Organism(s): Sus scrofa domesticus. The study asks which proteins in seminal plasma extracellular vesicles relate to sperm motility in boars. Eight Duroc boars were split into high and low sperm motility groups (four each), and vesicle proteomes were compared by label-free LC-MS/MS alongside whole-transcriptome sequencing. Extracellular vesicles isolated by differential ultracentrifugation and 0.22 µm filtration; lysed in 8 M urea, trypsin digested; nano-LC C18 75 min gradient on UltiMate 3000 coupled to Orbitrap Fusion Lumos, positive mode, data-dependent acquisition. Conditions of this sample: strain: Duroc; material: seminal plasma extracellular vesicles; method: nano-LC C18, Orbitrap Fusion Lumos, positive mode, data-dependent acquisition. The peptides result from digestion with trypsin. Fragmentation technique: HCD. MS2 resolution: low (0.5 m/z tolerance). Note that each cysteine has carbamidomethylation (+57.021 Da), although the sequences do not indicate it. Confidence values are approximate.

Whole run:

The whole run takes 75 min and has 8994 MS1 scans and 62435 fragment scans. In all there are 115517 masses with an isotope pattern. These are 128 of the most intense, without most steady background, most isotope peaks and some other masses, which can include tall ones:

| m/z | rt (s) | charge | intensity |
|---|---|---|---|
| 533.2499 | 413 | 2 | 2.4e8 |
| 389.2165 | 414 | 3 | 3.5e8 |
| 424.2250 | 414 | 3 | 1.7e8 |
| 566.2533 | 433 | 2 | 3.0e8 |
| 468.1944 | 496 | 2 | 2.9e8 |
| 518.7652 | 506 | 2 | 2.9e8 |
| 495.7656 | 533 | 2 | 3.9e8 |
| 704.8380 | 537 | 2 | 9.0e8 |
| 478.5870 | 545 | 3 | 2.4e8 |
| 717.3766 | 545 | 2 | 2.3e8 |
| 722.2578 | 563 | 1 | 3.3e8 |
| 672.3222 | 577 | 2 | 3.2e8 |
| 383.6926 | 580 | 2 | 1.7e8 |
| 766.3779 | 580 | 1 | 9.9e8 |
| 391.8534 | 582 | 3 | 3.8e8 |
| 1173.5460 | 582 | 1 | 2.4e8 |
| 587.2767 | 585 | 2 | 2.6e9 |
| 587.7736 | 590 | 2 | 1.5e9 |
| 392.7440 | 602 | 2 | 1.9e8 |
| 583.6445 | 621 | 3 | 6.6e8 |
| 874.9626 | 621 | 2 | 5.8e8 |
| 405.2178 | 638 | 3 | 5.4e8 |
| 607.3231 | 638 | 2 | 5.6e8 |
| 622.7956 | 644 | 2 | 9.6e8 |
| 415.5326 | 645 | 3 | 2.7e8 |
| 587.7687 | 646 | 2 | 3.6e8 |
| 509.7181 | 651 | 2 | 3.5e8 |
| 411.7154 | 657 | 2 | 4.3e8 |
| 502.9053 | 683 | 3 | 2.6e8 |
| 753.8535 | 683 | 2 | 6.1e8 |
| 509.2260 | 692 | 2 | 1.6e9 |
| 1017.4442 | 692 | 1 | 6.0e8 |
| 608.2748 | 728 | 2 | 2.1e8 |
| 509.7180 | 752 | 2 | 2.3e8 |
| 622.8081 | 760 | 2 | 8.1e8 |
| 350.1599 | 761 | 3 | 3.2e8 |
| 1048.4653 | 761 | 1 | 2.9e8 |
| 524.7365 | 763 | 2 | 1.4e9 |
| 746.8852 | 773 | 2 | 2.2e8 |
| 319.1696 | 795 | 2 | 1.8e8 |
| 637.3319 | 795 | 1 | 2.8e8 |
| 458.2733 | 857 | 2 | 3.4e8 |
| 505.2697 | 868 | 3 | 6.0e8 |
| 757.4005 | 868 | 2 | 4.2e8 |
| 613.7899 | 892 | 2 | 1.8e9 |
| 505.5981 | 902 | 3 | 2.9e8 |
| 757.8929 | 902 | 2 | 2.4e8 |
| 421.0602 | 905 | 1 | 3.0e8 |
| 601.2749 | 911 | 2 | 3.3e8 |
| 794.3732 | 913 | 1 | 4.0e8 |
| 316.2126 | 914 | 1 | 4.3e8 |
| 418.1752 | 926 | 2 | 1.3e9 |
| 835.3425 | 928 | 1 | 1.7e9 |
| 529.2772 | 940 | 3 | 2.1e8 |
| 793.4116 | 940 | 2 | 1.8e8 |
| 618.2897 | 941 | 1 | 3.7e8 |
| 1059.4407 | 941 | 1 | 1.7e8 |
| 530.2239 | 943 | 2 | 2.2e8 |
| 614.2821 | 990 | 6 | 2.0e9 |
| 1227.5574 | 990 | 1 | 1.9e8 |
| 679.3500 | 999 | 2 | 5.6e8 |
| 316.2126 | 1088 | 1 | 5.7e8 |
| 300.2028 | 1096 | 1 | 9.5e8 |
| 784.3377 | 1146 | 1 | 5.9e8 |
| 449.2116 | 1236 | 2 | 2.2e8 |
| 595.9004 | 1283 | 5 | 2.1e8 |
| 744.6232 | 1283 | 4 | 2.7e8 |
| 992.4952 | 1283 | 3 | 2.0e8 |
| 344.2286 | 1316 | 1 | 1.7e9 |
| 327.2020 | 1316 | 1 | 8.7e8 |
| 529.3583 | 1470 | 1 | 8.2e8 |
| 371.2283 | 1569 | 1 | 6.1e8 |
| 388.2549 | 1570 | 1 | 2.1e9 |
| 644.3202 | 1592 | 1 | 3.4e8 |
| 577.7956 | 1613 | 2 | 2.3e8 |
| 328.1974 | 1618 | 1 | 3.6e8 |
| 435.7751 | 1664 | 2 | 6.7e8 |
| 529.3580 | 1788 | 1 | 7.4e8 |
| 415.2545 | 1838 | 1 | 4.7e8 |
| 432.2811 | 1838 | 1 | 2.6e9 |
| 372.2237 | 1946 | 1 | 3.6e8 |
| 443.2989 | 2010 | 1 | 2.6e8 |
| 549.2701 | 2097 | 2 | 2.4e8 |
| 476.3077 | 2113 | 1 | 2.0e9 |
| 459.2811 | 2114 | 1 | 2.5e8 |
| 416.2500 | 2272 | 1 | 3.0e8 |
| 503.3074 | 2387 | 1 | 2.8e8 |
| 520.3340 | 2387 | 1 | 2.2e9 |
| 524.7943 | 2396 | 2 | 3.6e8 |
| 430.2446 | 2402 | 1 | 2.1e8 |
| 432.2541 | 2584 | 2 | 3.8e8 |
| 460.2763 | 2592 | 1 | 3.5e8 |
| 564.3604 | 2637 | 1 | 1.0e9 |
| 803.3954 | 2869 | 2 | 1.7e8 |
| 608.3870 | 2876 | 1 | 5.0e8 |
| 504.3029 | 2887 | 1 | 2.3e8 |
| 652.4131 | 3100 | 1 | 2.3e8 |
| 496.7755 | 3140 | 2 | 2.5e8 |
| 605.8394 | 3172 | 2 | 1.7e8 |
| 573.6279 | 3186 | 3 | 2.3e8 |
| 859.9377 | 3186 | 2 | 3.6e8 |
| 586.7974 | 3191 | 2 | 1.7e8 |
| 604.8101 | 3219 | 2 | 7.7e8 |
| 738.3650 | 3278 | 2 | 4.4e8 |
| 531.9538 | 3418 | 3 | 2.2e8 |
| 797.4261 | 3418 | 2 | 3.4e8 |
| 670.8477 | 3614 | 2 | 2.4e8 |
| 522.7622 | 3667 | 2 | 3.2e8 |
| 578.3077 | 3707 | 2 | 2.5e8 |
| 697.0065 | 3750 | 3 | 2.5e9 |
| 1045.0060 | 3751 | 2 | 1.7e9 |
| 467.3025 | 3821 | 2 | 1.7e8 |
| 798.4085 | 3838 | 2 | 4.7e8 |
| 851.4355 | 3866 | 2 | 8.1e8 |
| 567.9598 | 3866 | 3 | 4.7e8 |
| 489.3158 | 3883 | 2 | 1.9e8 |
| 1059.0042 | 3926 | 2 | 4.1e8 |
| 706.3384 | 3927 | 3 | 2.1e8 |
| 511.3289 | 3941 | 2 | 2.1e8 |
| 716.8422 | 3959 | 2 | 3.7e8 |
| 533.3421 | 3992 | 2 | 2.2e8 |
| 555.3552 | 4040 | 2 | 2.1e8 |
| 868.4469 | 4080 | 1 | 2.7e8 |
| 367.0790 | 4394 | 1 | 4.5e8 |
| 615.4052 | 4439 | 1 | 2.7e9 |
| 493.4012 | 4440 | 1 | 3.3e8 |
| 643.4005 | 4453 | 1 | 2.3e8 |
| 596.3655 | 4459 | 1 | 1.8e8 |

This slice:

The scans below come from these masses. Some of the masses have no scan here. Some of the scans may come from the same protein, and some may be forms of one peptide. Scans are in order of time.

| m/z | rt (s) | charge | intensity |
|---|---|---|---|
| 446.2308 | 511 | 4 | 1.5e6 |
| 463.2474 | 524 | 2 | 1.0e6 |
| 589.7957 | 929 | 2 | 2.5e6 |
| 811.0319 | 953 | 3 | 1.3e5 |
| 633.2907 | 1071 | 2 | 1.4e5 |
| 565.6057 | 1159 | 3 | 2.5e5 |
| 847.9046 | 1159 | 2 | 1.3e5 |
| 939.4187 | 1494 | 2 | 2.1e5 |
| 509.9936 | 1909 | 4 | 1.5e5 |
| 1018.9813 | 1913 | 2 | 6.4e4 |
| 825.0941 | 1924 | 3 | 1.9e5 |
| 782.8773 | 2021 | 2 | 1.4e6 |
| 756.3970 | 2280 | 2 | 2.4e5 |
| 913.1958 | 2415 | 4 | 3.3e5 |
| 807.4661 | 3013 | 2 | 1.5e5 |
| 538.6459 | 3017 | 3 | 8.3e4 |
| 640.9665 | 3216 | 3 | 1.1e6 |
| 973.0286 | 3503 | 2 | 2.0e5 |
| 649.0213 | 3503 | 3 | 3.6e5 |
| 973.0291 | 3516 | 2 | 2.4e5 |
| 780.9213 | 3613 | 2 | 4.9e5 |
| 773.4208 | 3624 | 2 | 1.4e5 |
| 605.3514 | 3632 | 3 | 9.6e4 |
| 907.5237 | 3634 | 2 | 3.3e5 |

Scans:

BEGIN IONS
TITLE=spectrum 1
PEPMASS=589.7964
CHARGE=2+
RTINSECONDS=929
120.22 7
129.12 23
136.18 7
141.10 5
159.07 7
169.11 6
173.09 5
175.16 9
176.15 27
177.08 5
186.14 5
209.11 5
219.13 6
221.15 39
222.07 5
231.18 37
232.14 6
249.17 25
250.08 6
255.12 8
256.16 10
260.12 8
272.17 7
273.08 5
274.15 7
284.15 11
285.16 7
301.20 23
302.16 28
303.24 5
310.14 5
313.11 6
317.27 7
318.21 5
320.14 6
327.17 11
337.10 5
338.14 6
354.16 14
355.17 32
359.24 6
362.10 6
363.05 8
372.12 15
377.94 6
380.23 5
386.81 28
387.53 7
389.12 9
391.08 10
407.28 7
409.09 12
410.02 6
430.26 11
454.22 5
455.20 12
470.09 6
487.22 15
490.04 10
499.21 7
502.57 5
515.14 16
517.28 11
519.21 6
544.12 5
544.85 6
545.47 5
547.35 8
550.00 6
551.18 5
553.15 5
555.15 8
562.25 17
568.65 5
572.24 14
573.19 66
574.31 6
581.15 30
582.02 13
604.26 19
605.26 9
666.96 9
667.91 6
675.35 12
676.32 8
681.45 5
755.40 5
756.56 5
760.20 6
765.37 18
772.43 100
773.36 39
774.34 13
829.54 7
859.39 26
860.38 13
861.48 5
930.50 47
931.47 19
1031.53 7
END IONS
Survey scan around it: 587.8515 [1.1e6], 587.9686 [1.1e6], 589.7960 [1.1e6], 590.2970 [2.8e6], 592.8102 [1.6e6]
Annotation: {"y1+ +R": 175.16, "y2+ +P": 272.17, "y3+ +S": 359.24, "y4+ +A": 430.26, "y5+ +S": 517.28, "y6+ +S": 604.26, "y7+ +A": 675.35, "y8+ +P": 772.43, "y8++": 386.81, "y9+ +S": 859.39, "y10+ +A": 930.50, "y11+ +T": 1031.53, "b2+ +FT": 249.17, "b3+ +A": 320.14, "b4+ +S": 407.28, "y2-NH3+": 255.12, "y8-NH3+": 755.40, "b2-H2O+": 231.18, "b3-H2O+": 302.16, "b4-H2O+": 389.12, "a2+": 221.15, "a6+": 547.35, "parent-H2O++": 581.15, "y6+ iso1": 605.26, "y8+ iso1": 773.36, "y9+ iso1": 860.38, "y10+ iso1": 931.47}
Top hit: FTASPASSASPR 99%

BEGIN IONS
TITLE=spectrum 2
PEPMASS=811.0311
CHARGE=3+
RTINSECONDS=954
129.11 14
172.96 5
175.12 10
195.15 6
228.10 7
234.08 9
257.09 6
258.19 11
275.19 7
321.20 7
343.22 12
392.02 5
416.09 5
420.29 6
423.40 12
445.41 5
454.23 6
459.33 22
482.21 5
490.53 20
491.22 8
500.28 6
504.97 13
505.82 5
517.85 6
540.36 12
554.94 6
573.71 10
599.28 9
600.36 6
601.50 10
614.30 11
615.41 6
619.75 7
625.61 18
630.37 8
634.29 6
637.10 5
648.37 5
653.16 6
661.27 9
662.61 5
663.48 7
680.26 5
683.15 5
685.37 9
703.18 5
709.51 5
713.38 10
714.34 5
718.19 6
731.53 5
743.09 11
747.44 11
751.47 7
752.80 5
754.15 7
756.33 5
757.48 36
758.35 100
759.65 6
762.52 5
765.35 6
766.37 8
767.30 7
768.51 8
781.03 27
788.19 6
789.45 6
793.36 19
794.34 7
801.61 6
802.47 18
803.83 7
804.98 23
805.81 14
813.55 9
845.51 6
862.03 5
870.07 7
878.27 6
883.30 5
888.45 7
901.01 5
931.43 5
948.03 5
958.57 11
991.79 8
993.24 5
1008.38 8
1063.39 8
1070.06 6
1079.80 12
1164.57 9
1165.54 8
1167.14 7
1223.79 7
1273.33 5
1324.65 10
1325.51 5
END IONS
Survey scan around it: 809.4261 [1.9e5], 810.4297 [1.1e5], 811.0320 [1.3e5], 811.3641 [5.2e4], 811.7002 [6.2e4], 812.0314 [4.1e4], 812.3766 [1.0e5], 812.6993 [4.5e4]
Annotation: {"y2+ +QK": 275.19, "y5+ +NLK": 630.37, "y6+ +T": 731.53, "y9+ +DCG": 1063.39, "y10+ +T": 1164.57, "y11+ +C": 1324.65, "b3+ +[Formyl]-HRH": 459.33, "b5+ +PE": 685.37, "b5++": 343.22, "b6+ +C": 845.51, "b7+ +Y": 1008.38, "b7++": 504.97, "b9++ +VC": 634.29, "b14+++": 601.50, "b15++ +N": 958.57, "y1-H2O+": 129.11, "y2-NH3+": 258.19, "y6-H2O+": 713.38, "b12-H2O++": 813.55, "b6++ or b9+++": 423.40, "parent-H2O+++": 804.98, "y6-H2O+ iso1": 714.34, "y10+ iso1": 1165.54, "y11+ iso1": 1325.51}
Top hit: [Formyl]-HRHPECYVCTDCGTNLKQK 65%

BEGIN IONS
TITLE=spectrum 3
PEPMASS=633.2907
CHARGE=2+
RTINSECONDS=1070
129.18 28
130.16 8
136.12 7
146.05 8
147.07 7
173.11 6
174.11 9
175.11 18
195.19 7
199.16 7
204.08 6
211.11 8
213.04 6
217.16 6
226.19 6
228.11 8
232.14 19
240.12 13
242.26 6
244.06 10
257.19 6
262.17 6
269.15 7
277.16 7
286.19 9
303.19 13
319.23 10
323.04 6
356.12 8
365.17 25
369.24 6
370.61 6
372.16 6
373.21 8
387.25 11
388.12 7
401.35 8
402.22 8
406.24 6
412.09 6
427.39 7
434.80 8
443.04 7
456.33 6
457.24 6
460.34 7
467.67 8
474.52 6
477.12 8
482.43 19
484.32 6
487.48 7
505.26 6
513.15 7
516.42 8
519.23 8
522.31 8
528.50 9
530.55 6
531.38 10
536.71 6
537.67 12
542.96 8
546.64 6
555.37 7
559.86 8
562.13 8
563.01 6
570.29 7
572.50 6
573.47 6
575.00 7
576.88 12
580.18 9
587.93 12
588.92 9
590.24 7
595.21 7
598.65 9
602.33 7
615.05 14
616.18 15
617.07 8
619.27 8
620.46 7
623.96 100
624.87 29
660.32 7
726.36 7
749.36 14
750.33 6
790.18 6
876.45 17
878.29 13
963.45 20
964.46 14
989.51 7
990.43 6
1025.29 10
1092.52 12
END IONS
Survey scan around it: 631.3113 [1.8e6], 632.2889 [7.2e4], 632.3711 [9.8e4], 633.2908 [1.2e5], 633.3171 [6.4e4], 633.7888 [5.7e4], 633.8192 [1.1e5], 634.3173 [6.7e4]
Annotation: {"y1+ +R": 175.11, "y4+ +EVK": 531.38, "y5+ +E": 660.32, "y7+ +SE": 876.45, "y8+ +S": 963.45, "y8++": 482.43, "y9+ +E": 1092.52, "b1+ +[Acetyl]-M": 174.11, "b4+ +ESS": 477.12, "y2-NH3+": 286.19, "b3-H2O+": 372.16, "a1+": 146.05, "y2+ or b2+": 303.19, "parent-H2O++": 623.96, "y8+ iso1": 964.46}
Top hit: [Acetyl]-MESSEEEVKR 99%

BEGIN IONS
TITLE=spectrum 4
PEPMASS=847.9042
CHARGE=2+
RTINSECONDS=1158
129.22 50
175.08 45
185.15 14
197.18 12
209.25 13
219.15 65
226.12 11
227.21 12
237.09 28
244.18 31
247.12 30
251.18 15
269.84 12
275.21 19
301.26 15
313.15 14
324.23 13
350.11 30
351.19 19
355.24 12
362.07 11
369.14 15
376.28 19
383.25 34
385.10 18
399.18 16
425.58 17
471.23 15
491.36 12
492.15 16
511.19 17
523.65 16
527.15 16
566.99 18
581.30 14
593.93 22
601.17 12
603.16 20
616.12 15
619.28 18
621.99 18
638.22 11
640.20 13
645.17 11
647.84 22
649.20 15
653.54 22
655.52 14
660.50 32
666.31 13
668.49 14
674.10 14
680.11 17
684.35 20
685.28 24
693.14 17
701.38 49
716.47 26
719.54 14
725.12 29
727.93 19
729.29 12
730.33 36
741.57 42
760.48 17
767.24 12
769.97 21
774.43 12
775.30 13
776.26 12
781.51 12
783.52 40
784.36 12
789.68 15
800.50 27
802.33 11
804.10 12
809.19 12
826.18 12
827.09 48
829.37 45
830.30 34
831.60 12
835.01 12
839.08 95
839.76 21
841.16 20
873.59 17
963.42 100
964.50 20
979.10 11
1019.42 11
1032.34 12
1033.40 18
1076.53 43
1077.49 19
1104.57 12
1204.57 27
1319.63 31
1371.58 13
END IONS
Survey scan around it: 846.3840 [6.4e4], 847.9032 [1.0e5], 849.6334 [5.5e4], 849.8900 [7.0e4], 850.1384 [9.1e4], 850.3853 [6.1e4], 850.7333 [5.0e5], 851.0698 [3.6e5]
Annotation: {"y1+ +R": 175.08, "y3+ +HA": 383.25, "y4+ +K": 511.19, "y5+ +E": 640.20, "y6+ +C": 800.50, "y7+ +Y": 963.42, "y8+ +I": 1076.53, "y9+ +Q": 1204.57, "y10+ +D": 1319.63, "y10++": 660.50, "y12++ +VE": 774.43, "b2+ +FV": 247.12, "b3+ +E": 376.28, "b5+ +DQ": 619.28, "b5-H2O+": 601.17, "a2+": 219.15, "parent-H2O++": 839.08, "y7+ iso1": 964.50, "y8+ iso1": 1077.49}
Top hit: FVEDQIYCEKHAR 99%

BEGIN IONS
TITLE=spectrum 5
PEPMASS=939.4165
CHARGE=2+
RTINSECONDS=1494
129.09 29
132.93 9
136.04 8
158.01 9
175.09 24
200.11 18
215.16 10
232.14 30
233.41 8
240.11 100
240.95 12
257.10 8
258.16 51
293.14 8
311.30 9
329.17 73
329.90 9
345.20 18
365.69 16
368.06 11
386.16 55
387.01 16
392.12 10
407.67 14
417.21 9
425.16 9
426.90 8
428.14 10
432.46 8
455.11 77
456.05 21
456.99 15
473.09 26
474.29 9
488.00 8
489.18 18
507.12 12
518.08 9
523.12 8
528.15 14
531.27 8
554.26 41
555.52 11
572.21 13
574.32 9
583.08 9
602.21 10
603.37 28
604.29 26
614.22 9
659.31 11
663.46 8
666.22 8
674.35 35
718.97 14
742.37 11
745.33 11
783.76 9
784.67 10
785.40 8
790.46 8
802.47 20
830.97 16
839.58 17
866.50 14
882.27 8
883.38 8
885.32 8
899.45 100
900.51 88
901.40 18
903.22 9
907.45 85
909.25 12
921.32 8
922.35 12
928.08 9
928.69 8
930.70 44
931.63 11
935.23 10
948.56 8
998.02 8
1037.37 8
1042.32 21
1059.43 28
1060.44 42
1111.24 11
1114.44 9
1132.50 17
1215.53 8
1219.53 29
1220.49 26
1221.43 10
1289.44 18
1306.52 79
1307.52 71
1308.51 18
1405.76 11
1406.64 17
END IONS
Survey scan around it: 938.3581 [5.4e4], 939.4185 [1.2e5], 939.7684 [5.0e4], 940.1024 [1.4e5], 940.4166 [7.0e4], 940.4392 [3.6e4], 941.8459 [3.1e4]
Annotation: {"y1+ +R": 175.09, "y2+ +G": 232.14, "y3+ +L": 345.20, "y5+ +GS": 489.18, "y6+ +N": 603.37, "y7+ +A": 674.35, "y8+ +A": 745.33, "y9+ +G": 802.47, "y10+ +P": 899.45, "y11+ +C": 1059.43, "y12+ +C": 1219.53, "y13+ +S": 1306.52, "y14+ +V": 1405.76, "b2+ +[Acetyl]-SQ": 258.16, "b3+ +A": 329.17, "b4+ +G": 386.16, "b5+ +S": 473.09, "b6+ +V": 572.21, "b7+ +S": 659.31, "y9-NH3+": 785.40, "b2-H2O+": 240.11, "b4-H2O+": 368.06, "b5-H2O+": 455.11, "b6-H2O+": 554.26, "parent-H2O++": 930.70, "b4+ iso1": 387.01, "b5-H2O+ iso1": 456.05, "b5+ iso1": 474.29, "y12+ iso1": 1220.49, "y13+ iso1": 1307.52}
Top hit: [Acetyl]-SQAGSVSCCPGAANGSLGR 99%

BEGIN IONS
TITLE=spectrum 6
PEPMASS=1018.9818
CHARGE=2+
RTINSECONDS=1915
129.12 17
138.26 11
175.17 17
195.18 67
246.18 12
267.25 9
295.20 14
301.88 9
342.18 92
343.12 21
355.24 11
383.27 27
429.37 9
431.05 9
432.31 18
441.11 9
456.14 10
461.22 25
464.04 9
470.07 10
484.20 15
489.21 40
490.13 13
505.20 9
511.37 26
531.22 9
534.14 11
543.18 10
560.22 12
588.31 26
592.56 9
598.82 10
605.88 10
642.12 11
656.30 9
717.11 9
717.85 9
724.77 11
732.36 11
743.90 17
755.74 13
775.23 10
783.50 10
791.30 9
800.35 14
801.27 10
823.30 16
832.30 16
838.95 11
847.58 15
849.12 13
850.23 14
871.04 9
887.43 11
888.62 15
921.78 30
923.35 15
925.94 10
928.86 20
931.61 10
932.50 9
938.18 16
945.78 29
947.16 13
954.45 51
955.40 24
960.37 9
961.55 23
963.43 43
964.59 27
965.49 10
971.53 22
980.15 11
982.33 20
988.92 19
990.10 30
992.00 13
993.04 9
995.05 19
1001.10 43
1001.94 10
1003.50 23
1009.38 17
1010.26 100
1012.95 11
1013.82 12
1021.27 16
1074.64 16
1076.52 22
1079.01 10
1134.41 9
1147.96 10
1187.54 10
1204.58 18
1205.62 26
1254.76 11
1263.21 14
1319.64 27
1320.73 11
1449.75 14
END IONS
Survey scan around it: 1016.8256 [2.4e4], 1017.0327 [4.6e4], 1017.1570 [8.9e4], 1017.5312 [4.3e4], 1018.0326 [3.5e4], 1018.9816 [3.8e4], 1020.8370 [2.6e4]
Annotation: {"y1+ +R": 175.17, "y2+ +A": 246.18, "y3+ +H": 383.27, "y4+ +K": 511.37, "y6+ +CE": 800.35, "y7+ +Y": 963.43, "y8+ +I": 1076.52, "y9+ +Q": 1204.58, "y10+ +D": 1319.64, "y15++": 990.10, "b2+ +GH": 195.18, "b3+ +F": 342.18, "b4+ +F": 489.21, "b5+ +V": 588.31, "b7+ +ED": 832.30, "b8+ +Q": 960.37, "y9-NH3+": 1187.54, "a4+": 461.22, "a5+": 560.22, "b4+ iso1": 490.13, "y7+ iso1": 964.59, "y10+ iso1": 1320.73}
Top hit: GHFFVEDQIYCEKHAR as its M+1 isotope 99%

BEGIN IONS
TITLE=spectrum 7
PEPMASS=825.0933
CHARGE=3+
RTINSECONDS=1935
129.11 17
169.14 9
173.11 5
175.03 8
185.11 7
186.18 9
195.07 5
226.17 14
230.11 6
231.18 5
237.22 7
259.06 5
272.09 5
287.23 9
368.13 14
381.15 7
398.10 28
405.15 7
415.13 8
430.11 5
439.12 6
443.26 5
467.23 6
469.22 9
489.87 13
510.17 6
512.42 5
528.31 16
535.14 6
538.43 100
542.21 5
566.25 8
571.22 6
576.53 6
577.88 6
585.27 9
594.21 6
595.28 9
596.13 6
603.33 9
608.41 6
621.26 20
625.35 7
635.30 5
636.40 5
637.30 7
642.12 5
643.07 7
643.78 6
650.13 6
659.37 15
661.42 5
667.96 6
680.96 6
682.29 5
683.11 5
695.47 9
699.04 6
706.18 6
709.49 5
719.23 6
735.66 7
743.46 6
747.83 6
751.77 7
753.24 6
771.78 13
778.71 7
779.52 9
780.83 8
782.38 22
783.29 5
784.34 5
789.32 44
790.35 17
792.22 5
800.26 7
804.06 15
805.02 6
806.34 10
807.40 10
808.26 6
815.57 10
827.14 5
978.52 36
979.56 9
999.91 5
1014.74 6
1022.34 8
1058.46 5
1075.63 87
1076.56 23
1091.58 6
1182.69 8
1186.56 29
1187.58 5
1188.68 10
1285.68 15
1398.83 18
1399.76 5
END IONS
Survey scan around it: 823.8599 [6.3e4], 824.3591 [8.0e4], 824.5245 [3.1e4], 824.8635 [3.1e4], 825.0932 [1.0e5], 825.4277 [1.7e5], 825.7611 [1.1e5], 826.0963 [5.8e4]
Annotation: {"y1+ +R": 175.03, "y5+": 608.41, "y6+ +S": 695.47, "y7+ +S": 782.38, "y9+ +PV": 978.52, "y9++": 489.87, "y10+ +P": 1075.63, "y10++": 538.43, "y11+ +L": 1188.68, "y21++": 1091.58, "y23+++ +GP": 779.52, "b2+ +HG": 195.07, "b4+ +PI": 405.15, "b6+ +SE": 621.26, "b8+ +PA": 789.32, "b12+": 1186.56, "b13+ +V": 1285.68, "b14+ +L": 1398.83, "b6-H2O+": 603.33, "b12-NH3++ or b12-H2O++": 585.27, "y7+ iso1": 783.29, "b8+ iso1": 790.35, "y9+ iso1": 979.56, "y10+ iso1": 1076.56, "b12+ iso1": 1187.58, "b14+ iso1": 1399.76}
Top hit: HGPISEPAPQGDVLPPVSSPQAHR 99%

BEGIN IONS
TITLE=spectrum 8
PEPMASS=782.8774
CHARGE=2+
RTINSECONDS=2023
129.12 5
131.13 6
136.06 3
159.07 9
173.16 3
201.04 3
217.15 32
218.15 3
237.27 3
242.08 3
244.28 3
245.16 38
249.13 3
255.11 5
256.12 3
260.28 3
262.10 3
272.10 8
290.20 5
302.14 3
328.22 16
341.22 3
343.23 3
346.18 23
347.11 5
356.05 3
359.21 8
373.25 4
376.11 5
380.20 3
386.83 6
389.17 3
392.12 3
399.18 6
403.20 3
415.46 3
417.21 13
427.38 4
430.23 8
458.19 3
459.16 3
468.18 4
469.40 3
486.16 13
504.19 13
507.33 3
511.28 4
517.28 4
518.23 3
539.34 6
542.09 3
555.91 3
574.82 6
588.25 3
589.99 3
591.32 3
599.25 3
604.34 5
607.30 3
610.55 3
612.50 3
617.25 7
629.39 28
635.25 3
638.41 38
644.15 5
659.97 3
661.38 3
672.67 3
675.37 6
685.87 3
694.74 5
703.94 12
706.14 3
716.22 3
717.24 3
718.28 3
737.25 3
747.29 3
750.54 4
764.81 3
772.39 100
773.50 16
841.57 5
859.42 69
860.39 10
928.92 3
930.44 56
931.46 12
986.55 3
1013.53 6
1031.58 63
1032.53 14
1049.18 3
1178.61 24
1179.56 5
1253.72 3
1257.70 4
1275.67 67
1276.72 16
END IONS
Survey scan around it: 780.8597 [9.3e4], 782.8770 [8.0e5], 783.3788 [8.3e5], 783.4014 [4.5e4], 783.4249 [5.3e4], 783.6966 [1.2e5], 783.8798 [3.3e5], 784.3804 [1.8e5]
Against scan 1, the neutral mass is about 386.16 Da heavier. Recurring here: scan 1's y4+, y5+, y6+, y7+, y8+, y9+, y10+ and y11+. Moved by the same mass: scan 1's b2+ to 635.25 (b6+ here).
Annotation: {"y4+": 430.23, "y5+ +S": 517.28, "y6+ +S": 604.34, "y7+ +A": 675.37, "y8+ +P": 772.39, "y9+ +S": 859.42, "y10+ +A": 930.44, "y11+ +T": 1031.58, "y12+ +F": 1178.61, "y13+ +P": 1275.67, "y13++": 638.41, "y14++ +M": 703.94, "b2+ +SA": 159.07, "b3+ +M": 290.20, "b6+ +PFT": 635.25, "y2-NH3+": 255.11, "y3-H2O+": 341.22, "y11-H2O+": 1013.53, "y13-H2O+": 1257.70, "y13-H2O++": 629.39, "b6-H2O+": 617.25, "a2+": 131.13, "a3+": 262.10, "a6+": 607.30, "b3-H2O+ or y2+": 272.10, "y8+ iso1": 773.50, "y9+ iso1": 860.39, "y10+ iso1": 931.46, "y11+ iso1": 1032.53, "y12+ iso1": 1179.56, "y13+ iso1": 1276.72}
Top hit: SAMPFTASPASSASPR 99%

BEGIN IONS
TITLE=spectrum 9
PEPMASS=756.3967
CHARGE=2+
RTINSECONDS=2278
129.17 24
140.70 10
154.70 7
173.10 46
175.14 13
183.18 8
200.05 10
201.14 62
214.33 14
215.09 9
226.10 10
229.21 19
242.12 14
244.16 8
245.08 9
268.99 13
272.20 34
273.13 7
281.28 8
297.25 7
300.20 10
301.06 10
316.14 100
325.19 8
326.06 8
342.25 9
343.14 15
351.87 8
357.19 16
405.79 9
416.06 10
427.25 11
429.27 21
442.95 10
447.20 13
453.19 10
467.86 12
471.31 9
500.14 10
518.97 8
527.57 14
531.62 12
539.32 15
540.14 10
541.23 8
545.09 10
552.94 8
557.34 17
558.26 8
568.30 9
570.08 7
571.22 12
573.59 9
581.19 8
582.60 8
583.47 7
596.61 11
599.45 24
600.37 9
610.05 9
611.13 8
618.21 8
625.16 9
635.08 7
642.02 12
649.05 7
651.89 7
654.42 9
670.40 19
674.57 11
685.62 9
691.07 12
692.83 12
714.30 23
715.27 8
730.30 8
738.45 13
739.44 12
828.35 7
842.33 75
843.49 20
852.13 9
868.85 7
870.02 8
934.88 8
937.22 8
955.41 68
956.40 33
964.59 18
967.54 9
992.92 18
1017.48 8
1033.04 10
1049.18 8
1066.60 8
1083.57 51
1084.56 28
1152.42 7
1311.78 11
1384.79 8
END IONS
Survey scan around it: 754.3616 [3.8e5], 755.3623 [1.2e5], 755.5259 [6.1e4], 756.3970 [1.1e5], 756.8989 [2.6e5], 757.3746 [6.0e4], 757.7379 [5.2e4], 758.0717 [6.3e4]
Annotation: {"y1+ +R": 175.14, "y2+ +P": 272.20, "y3+ +A": 343.14, "y4+ +Q": 471.31, "y6+ +DQ": 714.30, "y7+ +Q": 842.33, "y8+ +I": 955.41, "y9+ +Q": 1083.57, "y11+ +DL": 1311.78, "b2+ +SL": 201.14, "b3+ +D": 316.14, "b4+ +L": 429.27, "b5+ +Q": 557.34, "b6+ +I": 670.40, "y3-H2O+": 325.19, "y4-H2O+": 453.19, "y9-NH3+": 1066.60, "b2-H2O+": 183.18, "b5-H2O+": 539.32, "a2+": 173.10, "b5+ iso1": 558.26, "y6+ iso1": 715.27, "y7+ iso1": 843.49, "y8+ iso1": 956.40, "y9+ iso1": 1084.56}
Top hit: SLDLQIQDQQAPR 99%

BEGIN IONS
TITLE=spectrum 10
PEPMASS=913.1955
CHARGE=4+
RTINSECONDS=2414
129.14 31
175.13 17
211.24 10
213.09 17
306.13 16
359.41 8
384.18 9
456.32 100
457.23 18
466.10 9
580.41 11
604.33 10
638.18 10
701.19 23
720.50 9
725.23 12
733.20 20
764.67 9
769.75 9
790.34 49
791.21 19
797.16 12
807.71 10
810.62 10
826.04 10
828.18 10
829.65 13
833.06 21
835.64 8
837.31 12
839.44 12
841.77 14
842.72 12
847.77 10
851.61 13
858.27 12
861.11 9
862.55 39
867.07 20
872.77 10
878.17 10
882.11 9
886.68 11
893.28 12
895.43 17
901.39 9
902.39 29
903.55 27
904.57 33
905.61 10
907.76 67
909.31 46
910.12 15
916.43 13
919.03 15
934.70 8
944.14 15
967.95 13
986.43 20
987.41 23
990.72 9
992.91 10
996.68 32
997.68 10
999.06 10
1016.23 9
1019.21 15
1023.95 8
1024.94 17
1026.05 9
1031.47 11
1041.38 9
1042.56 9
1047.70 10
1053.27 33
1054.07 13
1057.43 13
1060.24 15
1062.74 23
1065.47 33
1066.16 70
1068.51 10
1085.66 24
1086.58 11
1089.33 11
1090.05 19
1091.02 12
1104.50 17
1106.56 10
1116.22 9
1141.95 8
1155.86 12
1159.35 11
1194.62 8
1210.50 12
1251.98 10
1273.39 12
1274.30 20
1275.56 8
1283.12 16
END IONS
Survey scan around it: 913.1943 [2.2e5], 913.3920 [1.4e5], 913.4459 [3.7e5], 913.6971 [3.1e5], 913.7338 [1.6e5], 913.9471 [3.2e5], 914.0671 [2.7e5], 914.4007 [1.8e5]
Annotation: none made
Top hit: no reliable match

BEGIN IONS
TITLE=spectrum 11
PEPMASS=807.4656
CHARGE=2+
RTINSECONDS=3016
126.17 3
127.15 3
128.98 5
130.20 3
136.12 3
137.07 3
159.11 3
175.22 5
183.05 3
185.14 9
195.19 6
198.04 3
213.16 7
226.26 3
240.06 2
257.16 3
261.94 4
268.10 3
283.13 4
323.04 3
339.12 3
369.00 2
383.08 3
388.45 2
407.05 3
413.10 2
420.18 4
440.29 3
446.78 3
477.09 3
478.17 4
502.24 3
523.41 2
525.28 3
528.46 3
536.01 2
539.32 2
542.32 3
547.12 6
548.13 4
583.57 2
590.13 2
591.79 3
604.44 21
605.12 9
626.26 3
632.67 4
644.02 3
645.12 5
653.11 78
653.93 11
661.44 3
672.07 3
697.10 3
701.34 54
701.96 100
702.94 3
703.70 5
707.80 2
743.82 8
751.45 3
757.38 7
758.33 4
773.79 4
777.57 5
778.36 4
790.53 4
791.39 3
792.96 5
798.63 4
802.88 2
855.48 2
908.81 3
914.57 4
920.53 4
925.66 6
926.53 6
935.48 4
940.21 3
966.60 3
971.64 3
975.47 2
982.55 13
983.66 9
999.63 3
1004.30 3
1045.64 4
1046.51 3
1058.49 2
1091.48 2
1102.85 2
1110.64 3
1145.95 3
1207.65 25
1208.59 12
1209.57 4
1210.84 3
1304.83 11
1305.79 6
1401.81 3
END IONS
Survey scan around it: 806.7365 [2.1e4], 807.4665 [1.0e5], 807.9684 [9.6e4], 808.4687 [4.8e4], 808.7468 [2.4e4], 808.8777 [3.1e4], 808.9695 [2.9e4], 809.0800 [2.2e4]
Annotation: {"y1+ +R": 175.22, "y6+": 757.38, "y8+ +PA": 925.66, "y9+ +G": 982.55, "y10+ +Q": 1110.64, "y11+ +P": 1207.65, "y12+ +P": 1304.83, "y12++": 653.11, "y13+ +P": 1401.81, "y13++": 701.34, "b2+ +VL": 213.16, "b2-H2O+": 195.19, "a2+": 185.14, "a6+ or y11++": 604.44, "y6+ iso1": 758.33, "y9+ iso1": 983.66, "y11+ iso1": 1208.59, "y12+ iso1": 1305.79}
Top hit: VLPPPQGPAPIPFQR 99%

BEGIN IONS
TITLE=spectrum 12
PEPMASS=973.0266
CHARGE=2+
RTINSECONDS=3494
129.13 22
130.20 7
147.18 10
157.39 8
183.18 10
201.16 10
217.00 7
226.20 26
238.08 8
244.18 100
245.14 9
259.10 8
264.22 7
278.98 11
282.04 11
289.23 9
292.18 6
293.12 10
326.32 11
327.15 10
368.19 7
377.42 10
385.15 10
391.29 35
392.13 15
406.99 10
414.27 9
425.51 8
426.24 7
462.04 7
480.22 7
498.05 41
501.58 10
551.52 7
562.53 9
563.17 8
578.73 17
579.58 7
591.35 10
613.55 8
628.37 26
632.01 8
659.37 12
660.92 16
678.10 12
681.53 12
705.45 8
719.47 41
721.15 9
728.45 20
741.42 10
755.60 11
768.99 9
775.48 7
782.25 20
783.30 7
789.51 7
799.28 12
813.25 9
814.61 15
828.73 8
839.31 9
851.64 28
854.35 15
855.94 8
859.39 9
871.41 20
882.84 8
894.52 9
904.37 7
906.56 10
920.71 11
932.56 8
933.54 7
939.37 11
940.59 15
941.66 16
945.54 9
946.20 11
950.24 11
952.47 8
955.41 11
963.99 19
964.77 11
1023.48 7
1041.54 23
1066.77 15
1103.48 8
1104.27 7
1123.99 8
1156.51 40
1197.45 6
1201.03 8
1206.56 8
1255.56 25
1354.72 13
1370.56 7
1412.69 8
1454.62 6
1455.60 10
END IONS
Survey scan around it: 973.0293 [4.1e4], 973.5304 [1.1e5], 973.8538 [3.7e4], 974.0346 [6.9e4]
Annotation: {"y1+ +K": 147.18, "y2+ +P": 244.18, "y3+ +F": 391.29, "y5+ +TV": 591.35, "y7+ +VV": 789.51, "y8+ +D": 904.37, "b3+ +ERV": 385.15, "b4+ +I": 498.05, "b9+": 1041.54, "b10+ +D": 1156.51, "b11+ +V": 1255.56, "b12+ +V": 1354.72, "b13+ +T": 1455.60, "b15++ +VF": 851.64, "y1-H2O+": 129.13, "y2-H2O+": 226.20, "b3-NH3+": 368.19, "b4-H2O+": 480.22, "b9-H2O+": 1023.48, "b13-H2O++": 719.47, "parent-H2O++": 963.99}
Top hit: ERVIPPEGYDVVTVFPK 98%

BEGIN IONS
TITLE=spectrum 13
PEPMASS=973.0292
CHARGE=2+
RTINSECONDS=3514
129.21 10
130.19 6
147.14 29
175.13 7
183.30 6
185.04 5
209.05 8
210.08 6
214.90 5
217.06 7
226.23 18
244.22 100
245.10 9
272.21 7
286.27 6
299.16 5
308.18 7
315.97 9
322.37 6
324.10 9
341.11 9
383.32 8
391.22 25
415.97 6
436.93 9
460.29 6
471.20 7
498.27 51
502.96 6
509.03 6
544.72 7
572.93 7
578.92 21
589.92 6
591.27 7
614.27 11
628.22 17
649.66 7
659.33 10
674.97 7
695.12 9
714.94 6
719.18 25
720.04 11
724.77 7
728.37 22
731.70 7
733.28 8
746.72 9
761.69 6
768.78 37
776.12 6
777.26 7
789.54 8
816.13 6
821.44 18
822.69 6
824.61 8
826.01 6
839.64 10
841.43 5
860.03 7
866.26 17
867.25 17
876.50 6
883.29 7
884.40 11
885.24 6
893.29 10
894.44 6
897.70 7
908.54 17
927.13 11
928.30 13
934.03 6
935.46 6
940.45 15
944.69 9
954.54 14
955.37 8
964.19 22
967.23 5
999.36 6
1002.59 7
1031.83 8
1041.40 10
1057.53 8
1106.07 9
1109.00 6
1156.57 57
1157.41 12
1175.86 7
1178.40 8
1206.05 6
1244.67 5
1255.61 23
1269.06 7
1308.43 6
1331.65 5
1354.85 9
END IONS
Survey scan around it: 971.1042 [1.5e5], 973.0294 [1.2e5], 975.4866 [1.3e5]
Same precursor as scan 12 and at about the same time. The peaks in common include that scan's b9+, b10+, b11+, y1+, y2+, y3+, y5+ and y7+.
Annotation: {"y1+ +K": 147.14, "y2+ +P": 244.22, "y3+ +F": 391.22, "y5+ +TV": 591.27, "y7+ +VV": 789.54, "y16++": 908.54, "b2+ +ER": 286.27, "b4+ +VI": 498.27, "b7+ +PPE": 821.44, "b9+ +GY": 1041.40, "b10+ +D": 1156.57, "b10++": 578.92, "b11+ +V": 1255.61, "b13++ +VT": 728.37, "y2-H2O+": 226.23, "parent-H2O++": 964.19, "b10+ iso1": 1157.41}
Top hit: ERVIPPEGYDVVTVFPK 99%

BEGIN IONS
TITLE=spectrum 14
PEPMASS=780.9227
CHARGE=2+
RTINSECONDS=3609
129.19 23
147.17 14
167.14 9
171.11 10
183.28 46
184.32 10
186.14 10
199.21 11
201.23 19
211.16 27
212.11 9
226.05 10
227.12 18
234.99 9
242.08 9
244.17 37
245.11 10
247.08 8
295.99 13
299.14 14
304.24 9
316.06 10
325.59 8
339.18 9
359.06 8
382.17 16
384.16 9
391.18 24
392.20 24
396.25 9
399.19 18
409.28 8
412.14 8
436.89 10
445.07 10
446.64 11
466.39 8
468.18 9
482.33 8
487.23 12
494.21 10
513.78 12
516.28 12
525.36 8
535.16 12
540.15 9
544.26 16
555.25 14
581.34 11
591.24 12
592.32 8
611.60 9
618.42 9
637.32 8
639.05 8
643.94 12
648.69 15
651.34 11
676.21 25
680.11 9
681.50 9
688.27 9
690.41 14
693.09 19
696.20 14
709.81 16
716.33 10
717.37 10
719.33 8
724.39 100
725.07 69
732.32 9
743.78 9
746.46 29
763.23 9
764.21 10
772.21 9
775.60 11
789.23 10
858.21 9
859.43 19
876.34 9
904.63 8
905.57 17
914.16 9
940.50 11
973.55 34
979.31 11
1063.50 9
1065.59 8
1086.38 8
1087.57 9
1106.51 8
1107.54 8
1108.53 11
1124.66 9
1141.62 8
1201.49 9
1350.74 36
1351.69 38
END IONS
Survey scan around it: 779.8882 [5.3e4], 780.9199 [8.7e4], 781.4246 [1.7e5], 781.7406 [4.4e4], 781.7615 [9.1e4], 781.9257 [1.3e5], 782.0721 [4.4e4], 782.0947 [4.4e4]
Relative to scan 12, the neutral mass is about 384.21 Da lighter. The peaks in common include that scan's y1+, y2+, y3+, y5+ and y8+.
Annotation: {"y1+ +K": 147.17, "y2+ +P": 244.17, "y3+ +F": 391.18, "y5+ +TV": 591.24, "y6+ +V": 690.41, "y8+ +DV": 904.63, "y10+ +GY": 1124.66, "y12+ +PE": 1350.74, "y13++ +P": 724.39, "b2+ +IP": 211.16, "b5+ +PEG": 494.21, "y2-NH3+": 227.12, "y9-H2O++": 525.36, "y10-NH3+": 1107.54, "a2+": 183.28, "a4+": 409.28, "a5+": 466.39, "y12+ iso1": 1351.69}
Top hit: IPPEGYDVVTVFPK 99%

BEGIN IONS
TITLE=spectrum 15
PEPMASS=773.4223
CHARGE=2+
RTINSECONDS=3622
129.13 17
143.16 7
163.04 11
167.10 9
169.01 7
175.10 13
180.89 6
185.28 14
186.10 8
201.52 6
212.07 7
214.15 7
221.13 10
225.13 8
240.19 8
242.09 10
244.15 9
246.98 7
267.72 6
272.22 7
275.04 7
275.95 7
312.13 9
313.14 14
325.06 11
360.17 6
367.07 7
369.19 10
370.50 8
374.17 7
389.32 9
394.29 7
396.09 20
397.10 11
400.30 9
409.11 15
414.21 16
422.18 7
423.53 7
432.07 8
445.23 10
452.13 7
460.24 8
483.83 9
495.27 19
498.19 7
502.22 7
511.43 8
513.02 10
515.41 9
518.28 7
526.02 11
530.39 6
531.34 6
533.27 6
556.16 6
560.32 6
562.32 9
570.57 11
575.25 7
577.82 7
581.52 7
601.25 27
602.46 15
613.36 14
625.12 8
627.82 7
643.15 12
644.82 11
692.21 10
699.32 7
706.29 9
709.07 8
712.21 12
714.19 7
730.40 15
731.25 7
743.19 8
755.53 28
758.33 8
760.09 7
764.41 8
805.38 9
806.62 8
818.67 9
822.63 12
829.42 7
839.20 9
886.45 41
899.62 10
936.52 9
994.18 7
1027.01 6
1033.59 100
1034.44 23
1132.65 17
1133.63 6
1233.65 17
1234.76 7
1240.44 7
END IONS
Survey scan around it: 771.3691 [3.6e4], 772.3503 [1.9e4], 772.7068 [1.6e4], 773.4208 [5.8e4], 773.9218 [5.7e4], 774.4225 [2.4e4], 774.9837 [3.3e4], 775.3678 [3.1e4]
Annotation: {"y1+ +R": 175.10, "y3+ +LT": 389.32, "y5+ +PD": 601.25, "y6+ +E": 730.40, "y7+ +V": 829.42, "y8+ +G": 886.45, "y9+ +F": 1033.59, "y10+ +V": 1132.65, "y11+ +T": 1233.65, "b3+ +ALQ": 313.14, "b4+ +T": 414.21, "b2-H2O+": 167.10, "b5-H2O+": 495.27, "b7-H2O+": 699.32, "parent-H2O++": 764.41, "y6+ iso1": 731.25, "y9+ iso1": 1034.44, "y10+ iso1": 1133.63, "y11+ iso1": 1234.76}
Top hit: ALQTVFGVEPDLTR 99%

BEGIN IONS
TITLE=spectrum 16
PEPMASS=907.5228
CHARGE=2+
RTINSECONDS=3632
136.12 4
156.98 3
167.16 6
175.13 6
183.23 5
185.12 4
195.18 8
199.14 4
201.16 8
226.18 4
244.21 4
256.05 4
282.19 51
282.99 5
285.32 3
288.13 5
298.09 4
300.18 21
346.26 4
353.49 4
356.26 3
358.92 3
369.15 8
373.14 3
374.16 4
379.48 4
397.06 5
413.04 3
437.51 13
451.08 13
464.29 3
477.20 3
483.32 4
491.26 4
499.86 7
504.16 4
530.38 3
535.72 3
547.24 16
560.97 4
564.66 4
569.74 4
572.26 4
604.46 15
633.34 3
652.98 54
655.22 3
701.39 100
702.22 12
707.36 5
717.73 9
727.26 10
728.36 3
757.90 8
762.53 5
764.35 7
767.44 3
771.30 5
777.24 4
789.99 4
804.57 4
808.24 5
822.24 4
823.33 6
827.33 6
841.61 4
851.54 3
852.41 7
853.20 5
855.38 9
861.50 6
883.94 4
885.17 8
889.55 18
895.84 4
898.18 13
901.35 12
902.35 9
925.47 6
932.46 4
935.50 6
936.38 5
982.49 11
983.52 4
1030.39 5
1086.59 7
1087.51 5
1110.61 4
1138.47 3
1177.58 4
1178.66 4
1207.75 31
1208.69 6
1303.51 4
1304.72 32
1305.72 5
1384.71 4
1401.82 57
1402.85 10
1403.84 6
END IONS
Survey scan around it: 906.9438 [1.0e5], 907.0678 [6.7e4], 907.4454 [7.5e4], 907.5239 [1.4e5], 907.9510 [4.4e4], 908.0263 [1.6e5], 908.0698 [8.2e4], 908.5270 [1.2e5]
Relative to scan 11, the neutral mass is about 200.11 Da heavier. Shared peaks include scan 11's y8+, y9+, y10+, y11+, y12+, y12++, y13+ and y13++.
Annotation: {"y1+ +R": 175.13, "y4+ +PFQ": 547.24, "y8+": 925.47, "y9+ +G": 982.49, "y10+ +Q": 1110.61, "y11+ +P": 1207.75, "y11++": 604.46, "y12+ +P": 1304.72, "y12++": 652.98, "y13+ +P": 1401.82, "y13++": 701.39, "y14++ +L": 757.90, "b2+ +LS": 201.16, "b3+ +V": 300.18, "b9+": 889.55, "y4-NH3+": 530.38, "b2-H2O+": 183.23, "b3-H2O+": 282.19, "a8+": 804.57, "y9+ iso1": 983.52, "y11+ iso1": 1208.69, "y12+ iso1": 1305.72, "y13+ iso1": 1402.85}
Top hit: LSVLPPPQGPAPIPFQR 99%

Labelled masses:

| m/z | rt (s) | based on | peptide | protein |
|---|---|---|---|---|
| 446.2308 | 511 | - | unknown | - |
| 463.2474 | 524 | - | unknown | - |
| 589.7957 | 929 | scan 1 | FTASPASSASPR | PDLIM1 |
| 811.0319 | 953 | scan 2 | [Formyl]-HRHPECYVCTDCGTNLKQK (uncertain) | PDLIM1, if the peptide is right |
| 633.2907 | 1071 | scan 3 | [Acetyl]-MESSEEEVKR | MS4A14 |
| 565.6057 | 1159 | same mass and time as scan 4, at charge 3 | FVEDQIYCEKHAR | PDLIM1 |
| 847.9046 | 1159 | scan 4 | FVEDQIYCEKHAR | PDLIM1 |
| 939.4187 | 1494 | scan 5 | [Acetyl]-SQAGSVSCCPGAANGSLGR | EPS8L2 |
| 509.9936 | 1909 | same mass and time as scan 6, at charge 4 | GHFFVEDQIYCEKHAR as its M+1 isotope | PDLIM1 |
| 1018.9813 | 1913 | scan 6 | GHFFVEDQIYCEKHAR as its M+1 isotope | PDLIM1 |
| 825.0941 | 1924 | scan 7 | HGPISEPAPQGDVLPPVSSPQAHR | EPS8L2 |
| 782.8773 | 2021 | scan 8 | SAMPFTASPASSASPR | PDLIM1 |
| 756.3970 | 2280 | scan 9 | SLDLQIQDQQAPR | MS4A14 |
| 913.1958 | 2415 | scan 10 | unknown | - |
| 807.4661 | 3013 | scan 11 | VLPPPQGPAPIPFQR | EPS8L2 |
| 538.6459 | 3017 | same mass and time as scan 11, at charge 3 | VLPPPQGPAPIPFQR | EPS8L2 |
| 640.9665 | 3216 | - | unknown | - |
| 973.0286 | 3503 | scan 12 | ERVIPPEGYDVVTVFPK | PDLIM1 |
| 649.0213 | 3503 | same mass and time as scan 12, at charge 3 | ERVIPPEGYDVVTVFPK | PDLIM1 |
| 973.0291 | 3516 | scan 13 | ERVIPPEGYDVVTVFPK | PDLIM1 |
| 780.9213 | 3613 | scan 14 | IPPEGYDVVTVFPK | PDLIM1 |
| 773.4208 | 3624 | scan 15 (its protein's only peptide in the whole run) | ALQTVFGVEPDLTR | CNDP2 (rests on one peptide) |
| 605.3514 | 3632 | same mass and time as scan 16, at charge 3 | LSVLPPPQGPAPIPFQR | EPS8L2 |
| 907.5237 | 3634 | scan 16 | LSVLPPPQGPAPIPFQR | EPS8L2 |

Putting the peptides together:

- Scans 1, 4, 6, 8, 12, 13 and 14: 6 peptides of PDZ and LIM domain 1 (PDLIM1, A0A8D1IC98). These scans cover residues 294-309 and 468-500 of its 500 residues. Scan 2 may belong here too.
- Scans 3 and 9: 2 peptides of Membrane spanning 4-domains A14 (MS4A14, I3LD34). These scans cover residues 1-10 and 518-530 of its 906 residues.
- Scans 5, 7, 11 and 16: 4 peptides of Epidermal growth factor receptor kinase substrate 8-like protein 2 (EPS8L2, A0A5G2QJE4). These scans cover residues 187-205, 381-397 and 648-671 of its 898 residues.